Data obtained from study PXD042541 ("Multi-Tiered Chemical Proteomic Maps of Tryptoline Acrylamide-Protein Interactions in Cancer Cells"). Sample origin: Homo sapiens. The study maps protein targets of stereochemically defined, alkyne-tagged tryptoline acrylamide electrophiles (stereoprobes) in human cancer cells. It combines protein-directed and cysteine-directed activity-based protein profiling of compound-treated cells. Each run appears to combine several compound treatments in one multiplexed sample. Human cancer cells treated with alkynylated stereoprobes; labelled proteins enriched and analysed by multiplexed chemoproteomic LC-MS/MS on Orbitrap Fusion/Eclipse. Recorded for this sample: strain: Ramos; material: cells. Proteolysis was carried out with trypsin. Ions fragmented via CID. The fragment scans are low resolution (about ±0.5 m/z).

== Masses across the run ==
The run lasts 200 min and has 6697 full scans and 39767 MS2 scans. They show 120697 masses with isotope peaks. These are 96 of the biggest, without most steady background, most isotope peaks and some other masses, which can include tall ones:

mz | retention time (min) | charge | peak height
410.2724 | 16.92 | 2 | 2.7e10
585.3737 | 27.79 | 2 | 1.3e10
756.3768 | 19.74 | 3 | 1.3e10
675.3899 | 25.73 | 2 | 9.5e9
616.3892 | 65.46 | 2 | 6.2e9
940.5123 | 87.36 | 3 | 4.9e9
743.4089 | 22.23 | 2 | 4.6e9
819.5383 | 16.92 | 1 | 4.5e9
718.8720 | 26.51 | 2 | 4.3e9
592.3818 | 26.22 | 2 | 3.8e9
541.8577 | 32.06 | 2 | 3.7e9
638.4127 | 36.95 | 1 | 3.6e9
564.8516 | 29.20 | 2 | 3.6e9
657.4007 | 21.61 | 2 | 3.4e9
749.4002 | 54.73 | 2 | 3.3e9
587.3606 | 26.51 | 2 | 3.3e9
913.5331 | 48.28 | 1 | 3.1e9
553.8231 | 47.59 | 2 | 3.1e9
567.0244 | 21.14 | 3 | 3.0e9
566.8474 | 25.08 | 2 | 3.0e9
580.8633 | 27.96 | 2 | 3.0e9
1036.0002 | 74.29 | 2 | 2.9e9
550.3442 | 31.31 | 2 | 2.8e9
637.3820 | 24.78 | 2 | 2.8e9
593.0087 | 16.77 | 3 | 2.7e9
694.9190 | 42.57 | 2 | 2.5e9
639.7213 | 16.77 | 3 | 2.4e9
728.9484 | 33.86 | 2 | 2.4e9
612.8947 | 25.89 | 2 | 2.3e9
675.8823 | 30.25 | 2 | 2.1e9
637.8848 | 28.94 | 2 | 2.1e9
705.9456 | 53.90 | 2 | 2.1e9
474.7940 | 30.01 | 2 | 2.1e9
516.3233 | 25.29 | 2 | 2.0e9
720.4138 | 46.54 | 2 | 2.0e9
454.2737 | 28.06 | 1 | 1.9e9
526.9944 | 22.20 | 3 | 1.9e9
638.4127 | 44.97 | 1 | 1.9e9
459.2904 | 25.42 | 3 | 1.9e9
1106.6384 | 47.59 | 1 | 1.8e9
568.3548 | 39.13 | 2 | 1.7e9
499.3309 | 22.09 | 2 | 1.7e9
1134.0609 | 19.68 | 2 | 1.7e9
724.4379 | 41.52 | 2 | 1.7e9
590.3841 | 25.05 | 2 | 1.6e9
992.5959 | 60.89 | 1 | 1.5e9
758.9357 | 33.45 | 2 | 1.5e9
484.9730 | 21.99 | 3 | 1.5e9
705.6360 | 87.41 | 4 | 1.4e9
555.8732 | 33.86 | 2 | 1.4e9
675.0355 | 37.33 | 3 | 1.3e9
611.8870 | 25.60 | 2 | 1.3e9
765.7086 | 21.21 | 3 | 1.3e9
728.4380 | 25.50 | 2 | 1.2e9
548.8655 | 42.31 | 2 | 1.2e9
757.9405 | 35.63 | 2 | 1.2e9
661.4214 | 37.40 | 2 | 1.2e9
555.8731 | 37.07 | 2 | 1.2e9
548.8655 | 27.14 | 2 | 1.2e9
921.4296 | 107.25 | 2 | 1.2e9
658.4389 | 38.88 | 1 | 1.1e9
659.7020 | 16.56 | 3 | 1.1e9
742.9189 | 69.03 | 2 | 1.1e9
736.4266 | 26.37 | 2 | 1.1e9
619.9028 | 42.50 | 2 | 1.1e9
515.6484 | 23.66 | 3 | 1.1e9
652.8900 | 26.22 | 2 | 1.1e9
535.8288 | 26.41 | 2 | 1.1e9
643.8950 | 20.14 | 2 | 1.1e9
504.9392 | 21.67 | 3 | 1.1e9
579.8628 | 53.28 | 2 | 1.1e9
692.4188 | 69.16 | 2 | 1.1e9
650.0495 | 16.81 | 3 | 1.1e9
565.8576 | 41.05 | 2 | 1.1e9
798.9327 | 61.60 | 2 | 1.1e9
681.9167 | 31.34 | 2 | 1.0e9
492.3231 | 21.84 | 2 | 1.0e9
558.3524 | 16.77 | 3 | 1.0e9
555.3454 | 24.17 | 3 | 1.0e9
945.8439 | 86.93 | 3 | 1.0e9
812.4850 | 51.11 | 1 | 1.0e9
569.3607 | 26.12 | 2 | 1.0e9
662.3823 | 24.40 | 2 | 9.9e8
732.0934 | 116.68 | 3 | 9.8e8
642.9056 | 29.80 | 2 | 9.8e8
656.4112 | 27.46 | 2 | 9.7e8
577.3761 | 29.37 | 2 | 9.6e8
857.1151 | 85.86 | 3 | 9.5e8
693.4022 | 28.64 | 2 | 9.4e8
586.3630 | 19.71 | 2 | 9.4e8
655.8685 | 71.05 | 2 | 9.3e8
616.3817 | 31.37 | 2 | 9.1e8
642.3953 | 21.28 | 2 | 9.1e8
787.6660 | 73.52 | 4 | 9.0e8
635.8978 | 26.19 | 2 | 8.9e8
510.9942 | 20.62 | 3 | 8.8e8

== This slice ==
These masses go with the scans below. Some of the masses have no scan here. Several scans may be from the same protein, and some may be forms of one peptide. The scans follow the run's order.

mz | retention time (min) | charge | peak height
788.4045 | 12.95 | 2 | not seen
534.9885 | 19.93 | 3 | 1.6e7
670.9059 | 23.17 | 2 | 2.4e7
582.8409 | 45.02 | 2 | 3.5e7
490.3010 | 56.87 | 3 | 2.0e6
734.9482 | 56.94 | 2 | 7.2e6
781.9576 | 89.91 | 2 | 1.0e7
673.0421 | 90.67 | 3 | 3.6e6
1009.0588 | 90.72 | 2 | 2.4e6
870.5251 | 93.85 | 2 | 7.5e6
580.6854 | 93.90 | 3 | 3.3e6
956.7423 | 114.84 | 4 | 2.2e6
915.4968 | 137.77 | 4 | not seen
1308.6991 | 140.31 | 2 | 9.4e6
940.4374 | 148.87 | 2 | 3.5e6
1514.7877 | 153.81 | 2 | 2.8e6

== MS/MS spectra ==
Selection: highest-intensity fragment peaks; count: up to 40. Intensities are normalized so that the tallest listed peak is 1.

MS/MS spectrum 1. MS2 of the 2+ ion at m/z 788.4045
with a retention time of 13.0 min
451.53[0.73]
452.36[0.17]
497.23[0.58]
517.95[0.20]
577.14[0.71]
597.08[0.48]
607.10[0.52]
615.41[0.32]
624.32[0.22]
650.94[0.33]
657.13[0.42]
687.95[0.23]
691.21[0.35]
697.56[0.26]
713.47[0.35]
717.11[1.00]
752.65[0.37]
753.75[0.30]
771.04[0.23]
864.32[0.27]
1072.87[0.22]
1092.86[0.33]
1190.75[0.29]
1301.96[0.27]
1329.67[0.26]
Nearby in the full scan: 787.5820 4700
Top hit: none found

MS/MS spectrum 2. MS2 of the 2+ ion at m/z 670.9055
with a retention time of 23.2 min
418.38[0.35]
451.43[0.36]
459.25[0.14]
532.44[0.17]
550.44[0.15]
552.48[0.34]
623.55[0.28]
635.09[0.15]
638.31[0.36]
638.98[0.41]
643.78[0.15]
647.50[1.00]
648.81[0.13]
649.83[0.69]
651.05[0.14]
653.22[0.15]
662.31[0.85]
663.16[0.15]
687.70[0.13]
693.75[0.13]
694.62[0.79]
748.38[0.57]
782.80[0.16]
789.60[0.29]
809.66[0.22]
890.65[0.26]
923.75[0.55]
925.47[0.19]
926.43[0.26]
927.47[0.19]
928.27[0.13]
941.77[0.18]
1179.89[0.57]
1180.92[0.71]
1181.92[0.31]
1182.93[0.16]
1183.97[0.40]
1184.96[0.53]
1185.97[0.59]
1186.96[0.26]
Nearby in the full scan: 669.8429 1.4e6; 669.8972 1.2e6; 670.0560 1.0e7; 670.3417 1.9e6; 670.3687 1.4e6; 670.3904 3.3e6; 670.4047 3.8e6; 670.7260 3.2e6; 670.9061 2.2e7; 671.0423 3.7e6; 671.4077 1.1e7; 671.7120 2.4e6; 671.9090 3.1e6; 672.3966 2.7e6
Top hit: (tmtpro)-LNDAATK(tmtpro)
Chance of being right: 99%
Peak annotations:
418.38: b1
451.43: y1
532.44: b2
552.48: y2
623.55: y3
647.50: b3
662.31: precursor-H2O²⁺
694.62: y4
789.60: b5
809.66: y5
890.65: b6
923.75: y6

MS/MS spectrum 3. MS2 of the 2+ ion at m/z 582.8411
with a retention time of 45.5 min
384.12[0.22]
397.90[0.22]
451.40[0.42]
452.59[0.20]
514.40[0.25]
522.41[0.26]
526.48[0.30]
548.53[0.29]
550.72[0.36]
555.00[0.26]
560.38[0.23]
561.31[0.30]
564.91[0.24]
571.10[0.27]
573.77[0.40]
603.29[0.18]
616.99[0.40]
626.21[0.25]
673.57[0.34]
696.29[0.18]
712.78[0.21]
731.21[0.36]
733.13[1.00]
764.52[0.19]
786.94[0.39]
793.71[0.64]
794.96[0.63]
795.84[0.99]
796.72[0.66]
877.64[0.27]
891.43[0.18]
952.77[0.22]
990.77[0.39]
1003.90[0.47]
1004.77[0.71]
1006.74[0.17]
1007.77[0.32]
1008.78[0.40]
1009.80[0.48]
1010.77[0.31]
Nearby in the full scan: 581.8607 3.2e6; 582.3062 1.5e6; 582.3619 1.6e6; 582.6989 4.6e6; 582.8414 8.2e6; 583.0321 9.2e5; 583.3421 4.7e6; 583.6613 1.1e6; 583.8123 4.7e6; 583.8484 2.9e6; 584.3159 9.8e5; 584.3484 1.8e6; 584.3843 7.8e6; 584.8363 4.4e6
Top hit: (tmtpro)-EQMALLR
Chance of being right: 70%
Not ruled out: (tmtpro)-EALQMLR (confidence 20%)
More than one peptide fits the precursor and some of the fragments.
Peak annotations, taking the likeliest candidate:
573.77: precursor-H2O²⁺
603.29: y5
764.52: b4
877.64: b5
990.77: b6

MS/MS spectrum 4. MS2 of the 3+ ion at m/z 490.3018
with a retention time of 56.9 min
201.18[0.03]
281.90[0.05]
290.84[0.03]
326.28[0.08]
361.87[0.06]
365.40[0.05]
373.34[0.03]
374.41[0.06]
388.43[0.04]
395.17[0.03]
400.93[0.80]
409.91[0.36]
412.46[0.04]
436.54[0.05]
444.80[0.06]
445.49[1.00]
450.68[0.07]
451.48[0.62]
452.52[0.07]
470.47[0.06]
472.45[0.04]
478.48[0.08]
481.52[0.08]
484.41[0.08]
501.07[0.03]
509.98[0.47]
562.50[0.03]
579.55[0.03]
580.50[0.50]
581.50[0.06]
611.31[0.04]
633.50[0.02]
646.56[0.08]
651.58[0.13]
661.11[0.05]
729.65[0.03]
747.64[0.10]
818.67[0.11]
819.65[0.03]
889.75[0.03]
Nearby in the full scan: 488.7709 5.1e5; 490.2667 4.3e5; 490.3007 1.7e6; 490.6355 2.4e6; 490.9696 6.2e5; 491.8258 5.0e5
Top hit: (tmtpro)-DLLTAAEK(tmtpro)
Chance of being right: 99%
Peak annotations:
290.84: y2²⁺
326.28: y3²⁺
361.87: y4²⁺
365.40: b4-H2O²⁺
374.41: b4²⁺
400.93: b5-H2O²⁺
409.91: b5²⁺
412.46: y5²⁺
445.49: b6²⁺
451.48: y1
452.52: y1+i
484.41: precursor-H2O³⁺
509.98: b7²⁺
562.50: y2-H2O
580.50: y2
581.50: y2+i
633.50: y3-H2O
646.56: b3
651.58: y3
747.64: b4
818.67: b5
819.65: b5+i
889.75: b6

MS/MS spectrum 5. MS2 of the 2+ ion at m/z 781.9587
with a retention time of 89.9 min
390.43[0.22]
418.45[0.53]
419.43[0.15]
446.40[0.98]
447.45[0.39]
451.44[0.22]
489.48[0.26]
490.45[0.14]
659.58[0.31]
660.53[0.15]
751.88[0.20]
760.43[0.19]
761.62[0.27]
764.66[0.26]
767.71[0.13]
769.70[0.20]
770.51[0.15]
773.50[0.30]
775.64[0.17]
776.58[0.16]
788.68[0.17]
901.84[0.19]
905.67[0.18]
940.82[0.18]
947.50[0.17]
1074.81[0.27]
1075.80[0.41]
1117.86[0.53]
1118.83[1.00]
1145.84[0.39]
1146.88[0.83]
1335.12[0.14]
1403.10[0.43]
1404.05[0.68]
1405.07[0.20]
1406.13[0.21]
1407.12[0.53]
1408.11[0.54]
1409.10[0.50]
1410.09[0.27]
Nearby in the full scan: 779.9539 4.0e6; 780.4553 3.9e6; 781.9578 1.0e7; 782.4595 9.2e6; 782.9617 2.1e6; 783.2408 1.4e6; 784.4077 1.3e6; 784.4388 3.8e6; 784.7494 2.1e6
Top hit: (tmtpro)-LAGLELTDASLR
Chance of being right: 99%
Peak annotations:
390.43: a1
418.45: b1
419.43: b1+i
446.40: y4
447.45: y4+i
489.48: b2
659.58: b4
660.53: b4+i
775.64: y7
788.68: b5
901.84: b6
1074.81: y10
1117.86: b8
1145.84: y11

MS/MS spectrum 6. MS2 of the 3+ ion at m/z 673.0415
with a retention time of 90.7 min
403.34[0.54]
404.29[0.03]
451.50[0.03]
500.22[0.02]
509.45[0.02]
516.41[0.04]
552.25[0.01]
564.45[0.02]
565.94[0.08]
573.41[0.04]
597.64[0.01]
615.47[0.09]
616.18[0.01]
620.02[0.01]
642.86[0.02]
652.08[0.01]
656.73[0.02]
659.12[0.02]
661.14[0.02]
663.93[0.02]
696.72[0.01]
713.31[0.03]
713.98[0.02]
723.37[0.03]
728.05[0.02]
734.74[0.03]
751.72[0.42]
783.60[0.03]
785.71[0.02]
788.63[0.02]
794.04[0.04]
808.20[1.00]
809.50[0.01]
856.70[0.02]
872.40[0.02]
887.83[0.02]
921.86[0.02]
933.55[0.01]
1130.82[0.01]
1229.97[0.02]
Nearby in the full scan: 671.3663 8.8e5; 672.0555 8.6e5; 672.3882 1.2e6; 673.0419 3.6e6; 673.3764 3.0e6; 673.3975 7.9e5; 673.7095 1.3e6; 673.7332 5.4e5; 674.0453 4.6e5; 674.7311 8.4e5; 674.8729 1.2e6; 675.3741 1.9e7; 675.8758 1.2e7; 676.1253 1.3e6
Top hit: (tmtpro)-AVGLEDQIVSQGIPMR
Chance of being right: 90%
Peak annotations:
403.34: y3
404.29: y3+i
516.41: y4
565.94: b8²⁺
573.41: y5
615.47: b9²⁺
713.98: b11-H2O²⁺
723.37: b11²⁺
734.74: y13-H2O²⁺
751.72: b12²⁺
788.63: y7
808.20: b13²⁺
856.70: b14²⁺
887.83: y8
1130.82: b8

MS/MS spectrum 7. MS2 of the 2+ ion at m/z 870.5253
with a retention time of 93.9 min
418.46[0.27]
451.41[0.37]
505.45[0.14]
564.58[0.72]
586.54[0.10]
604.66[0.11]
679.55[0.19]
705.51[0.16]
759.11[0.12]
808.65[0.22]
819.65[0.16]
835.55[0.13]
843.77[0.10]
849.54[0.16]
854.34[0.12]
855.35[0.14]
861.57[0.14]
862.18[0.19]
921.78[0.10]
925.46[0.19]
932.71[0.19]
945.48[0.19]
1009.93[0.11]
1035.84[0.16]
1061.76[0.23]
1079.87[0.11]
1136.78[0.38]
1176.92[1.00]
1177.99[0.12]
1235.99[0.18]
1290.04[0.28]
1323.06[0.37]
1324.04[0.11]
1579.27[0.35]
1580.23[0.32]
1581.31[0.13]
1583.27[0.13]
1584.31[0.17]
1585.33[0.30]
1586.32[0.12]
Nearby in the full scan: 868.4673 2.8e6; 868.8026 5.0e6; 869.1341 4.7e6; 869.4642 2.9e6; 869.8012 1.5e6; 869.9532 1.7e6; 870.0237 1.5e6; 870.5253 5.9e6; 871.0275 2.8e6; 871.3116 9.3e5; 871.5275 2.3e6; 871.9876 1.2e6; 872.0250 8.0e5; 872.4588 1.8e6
Top hit: (tmtpro)-LSVTNLEDLK(tmtpro)
Chance of being right: 99%
Peak annotations:
418.46: b1
451.41: y1
505.45: b2
564.58: y2
586.54: b3-H2O
604.66: b3
679.55: y3
705.51: b4
808.65: y4
819.65: b5
861.57: precursor-H2O²⁺
921.78: y5
932.71: b6
1035.84: y6
1061.76: b7
1136.78: y7
1176.92: b8
1177.99: b8+i
1235.99: y8
1323.06: y9
1324.04: y9+i

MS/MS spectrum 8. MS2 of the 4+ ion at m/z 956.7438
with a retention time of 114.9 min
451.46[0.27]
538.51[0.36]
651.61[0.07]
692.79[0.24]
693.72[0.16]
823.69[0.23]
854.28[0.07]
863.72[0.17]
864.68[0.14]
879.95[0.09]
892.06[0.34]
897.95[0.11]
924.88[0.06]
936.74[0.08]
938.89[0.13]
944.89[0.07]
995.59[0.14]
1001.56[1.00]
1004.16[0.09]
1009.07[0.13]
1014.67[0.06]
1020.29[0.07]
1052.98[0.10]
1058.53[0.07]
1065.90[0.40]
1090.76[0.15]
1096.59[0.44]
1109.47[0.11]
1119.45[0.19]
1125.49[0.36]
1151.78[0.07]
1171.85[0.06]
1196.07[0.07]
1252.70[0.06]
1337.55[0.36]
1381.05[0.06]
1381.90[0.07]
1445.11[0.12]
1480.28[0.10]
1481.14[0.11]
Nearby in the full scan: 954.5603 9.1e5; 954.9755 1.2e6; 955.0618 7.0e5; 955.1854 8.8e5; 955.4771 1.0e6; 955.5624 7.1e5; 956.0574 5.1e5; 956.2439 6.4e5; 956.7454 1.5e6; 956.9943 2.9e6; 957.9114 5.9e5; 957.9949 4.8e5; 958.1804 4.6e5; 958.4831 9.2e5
Top hit: (tmtpro)-AMEQINSC(cam)TALQHLDLSDNNISQIGDLSK(tmtpro)
Chance of being right: 90%
Peak annotations:
451.46: y1
538.51: y2
651.61: y3
823.69: y5
936.74: y6
1009.07: b15²⁺
1065.90: b16²⁺
1109.47: b17²⁺
1151.78: y8
1337.55: b21²⁺
1381.05: b22²⁺
1445.11: b23²⁺

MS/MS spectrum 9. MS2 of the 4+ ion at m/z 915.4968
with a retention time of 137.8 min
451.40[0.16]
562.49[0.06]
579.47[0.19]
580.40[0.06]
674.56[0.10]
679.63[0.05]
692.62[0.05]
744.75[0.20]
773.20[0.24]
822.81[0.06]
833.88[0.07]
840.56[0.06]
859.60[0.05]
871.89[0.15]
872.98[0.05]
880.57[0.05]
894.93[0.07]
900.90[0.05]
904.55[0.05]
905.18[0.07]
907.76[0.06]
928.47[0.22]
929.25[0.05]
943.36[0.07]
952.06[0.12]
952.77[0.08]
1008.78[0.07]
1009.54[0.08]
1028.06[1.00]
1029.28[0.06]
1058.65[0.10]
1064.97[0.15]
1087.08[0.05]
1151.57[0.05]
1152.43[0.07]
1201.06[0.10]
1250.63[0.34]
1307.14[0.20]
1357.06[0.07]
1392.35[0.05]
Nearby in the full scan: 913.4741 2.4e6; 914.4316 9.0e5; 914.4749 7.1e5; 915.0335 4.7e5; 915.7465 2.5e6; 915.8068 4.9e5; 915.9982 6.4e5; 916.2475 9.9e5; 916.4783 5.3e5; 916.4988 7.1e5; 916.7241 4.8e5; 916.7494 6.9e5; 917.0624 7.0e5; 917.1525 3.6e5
Top hit: (tmtpro)-QLQPASELWSSDGAAGLVGSLQEVTIHEK(tmtpro)
Chance of being right: 90%
Peak annotations:
451.40: y1
562.49: y2-H2O
674.56: b3
744.75: y10²⁺
773.20: y11²⁺
822.81: y12²⁺
907.76: y14²⁺
952.06: b16²⁺
1008.78: b17²⁺
1058.65: b7
1064.97: y18²⁺
1151.57: y20²⁺
1250.63: b22²⁺

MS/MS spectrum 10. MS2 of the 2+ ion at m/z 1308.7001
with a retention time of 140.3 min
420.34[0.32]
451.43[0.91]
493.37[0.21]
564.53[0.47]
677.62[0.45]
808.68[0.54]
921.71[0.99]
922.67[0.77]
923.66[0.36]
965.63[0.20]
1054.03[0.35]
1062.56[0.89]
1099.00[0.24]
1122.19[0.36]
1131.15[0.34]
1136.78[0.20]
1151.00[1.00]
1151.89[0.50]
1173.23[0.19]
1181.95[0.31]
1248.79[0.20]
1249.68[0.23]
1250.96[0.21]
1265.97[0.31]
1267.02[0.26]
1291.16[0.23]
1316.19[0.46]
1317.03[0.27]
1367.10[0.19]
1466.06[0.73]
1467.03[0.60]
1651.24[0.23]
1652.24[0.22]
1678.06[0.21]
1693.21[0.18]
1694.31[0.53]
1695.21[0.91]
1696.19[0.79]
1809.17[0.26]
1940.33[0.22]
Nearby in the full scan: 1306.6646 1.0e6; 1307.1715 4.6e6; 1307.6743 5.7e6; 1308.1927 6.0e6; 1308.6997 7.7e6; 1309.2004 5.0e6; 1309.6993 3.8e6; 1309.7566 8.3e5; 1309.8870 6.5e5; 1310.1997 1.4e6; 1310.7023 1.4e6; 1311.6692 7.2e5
Top hit: unknown

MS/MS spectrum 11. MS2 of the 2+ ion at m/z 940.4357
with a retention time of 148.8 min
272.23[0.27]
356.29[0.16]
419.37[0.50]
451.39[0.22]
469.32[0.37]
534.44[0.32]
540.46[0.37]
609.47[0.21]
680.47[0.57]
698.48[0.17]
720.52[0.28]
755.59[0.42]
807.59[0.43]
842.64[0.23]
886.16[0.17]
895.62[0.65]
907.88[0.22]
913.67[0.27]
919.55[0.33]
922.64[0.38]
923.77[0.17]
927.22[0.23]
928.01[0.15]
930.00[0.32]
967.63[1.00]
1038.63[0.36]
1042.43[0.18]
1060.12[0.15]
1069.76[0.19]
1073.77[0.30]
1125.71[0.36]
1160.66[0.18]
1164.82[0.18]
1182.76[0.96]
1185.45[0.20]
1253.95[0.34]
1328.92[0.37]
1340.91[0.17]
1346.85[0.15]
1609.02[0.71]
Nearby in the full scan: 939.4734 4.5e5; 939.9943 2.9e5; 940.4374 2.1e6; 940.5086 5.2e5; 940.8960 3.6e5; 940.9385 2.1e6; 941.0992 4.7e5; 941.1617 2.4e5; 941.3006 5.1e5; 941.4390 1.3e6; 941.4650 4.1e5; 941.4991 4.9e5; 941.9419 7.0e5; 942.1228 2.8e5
Top hit: (ac)-AELLASAGSAC(cam)SWDFPR
Chance of being right: 99%
Peak annotations:
272.23: y2
356.29: b3
419.37: y3
451.39: b4-H2O
469.32: b4
534.44: y4
540.46: b5
609.47: b6-H2O
680.47: b7-H2O
698.48: b7
720.52: y5
755.59: b8
807.59: y6
842.64: b9
895.62: b10-H2O
913.67: b10
967.63: y7
1038.63: y8
1073.77: b11
1125.71: y9
1160.66: b12
1182.76: y10
1340.91: y12
1346.85: b13
1609.02: b15

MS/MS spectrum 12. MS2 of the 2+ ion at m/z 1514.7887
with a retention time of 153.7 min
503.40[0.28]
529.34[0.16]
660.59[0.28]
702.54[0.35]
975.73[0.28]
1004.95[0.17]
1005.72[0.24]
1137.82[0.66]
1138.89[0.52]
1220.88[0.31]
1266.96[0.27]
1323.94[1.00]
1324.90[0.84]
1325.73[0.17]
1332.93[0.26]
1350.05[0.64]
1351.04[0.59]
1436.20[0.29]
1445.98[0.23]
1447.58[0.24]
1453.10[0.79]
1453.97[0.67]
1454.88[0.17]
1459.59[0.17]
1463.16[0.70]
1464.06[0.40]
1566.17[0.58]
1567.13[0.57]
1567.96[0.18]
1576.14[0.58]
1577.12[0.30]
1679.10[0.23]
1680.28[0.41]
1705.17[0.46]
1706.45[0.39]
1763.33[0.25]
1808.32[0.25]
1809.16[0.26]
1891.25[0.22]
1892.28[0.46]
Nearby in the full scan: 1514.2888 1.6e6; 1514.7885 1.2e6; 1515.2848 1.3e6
Top hit: (tmtpro)-VVAQSTNSEEIIEGEYNTVMLAIGR with an M+1 precursor
Chance of being right: 99%
Peak annotations:
503.40: b2
529.34: y5
660.59: y6
702.54: b4
1004.95: b7
1137.82: y10
1138.89: y10+i
1220.88: b9
1266.96: y11
1323.94: y12
1324.90: y12+i
1332.93: b10-NH3
1350.05: b10
1351.04: b10+i
1445.98: b11-NH3
1453.10: y13
1453.97: y13+i
1463.16: b11
1464.06: b11+i
1566.17: y14
1567.13: y14+i
1576.14: b12
1577.12: b12+i
1679.10: y15
1705.17: b13
1808.32: y16
1809.16: y16+i
1891.25: b15

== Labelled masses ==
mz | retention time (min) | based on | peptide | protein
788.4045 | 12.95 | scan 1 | unknown | -
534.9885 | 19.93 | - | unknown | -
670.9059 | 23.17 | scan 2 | (tmtpro)-LNDAATK(tmtpro) | CEP97
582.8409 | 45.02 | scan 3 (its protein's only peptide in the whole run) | (tmtpro)-EQMALLR (uncertain) | CCDC92B, if the peptide is right (rests on one peptide)
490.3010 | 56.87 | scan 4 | (tmtpro)-DLLTAAEK(tmtpro) | KMO
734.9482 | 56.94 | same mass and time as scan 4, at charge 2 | (tmtpro)-DLLTAAEK(tmtpro) | KMO
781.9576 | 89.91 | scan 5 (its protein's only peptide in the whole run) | (tmtpro)-LAGLELTDASLR | FBXL19 (rests on one peptide)
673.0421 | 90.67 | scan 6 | (tmtpro)-AVGLEDQIVSQGIPMR | KMO
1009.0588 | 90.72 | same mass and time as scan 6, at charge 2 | (tmtpro)-AVGLEDQIVSQGIPMR | KMO
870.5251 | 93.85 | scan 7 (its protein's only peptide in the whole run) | (tmtpro)-LSVTNLEDLK(tmtpro) | DAGLB (rests on one peptide)
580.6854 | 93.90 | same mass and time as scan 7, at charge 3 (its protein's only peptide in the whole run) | (tmtpro)-LSVTNLEDLK(tmtpro) | DAGLB (rests on one peptide)
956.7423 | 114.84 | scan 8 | (tmtpro)-AMEQINSC(cam)TALQHLDLSDNNISQIGDLSK(tmtpro) | CEP97
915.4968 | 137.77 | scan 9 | (tmtpro)-QLQPASELWSSDGAAGLVGSLQEVTIHEK(tmtpro) | ANAPC1
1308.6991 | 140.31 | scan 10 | unknown | -
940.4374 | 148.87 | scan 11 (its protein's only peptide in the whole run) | (ac)-AELLASAGSAC(cam)SWDFPR | TAP1 (rests on one peptide)
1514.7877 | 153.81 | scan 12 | (tmtpro)-VVAQSTNSEEIIEGEYNTVMLAIGR with an M+1 precursor | TXNRD1

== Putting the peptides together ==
- Scans 2 and 8: 2 peptides of Centrosomal protein of 97 kDa (CEP97, Q8IW35). These scans cover residues 116-144 and 558-564 of its 865 residues.
- Scans 4 and 6: 2 peptides of Kynurenine 3-monooxygenase (KMO, O15229). These scans cover residues 68-83 and 117-124 of its 486 residues.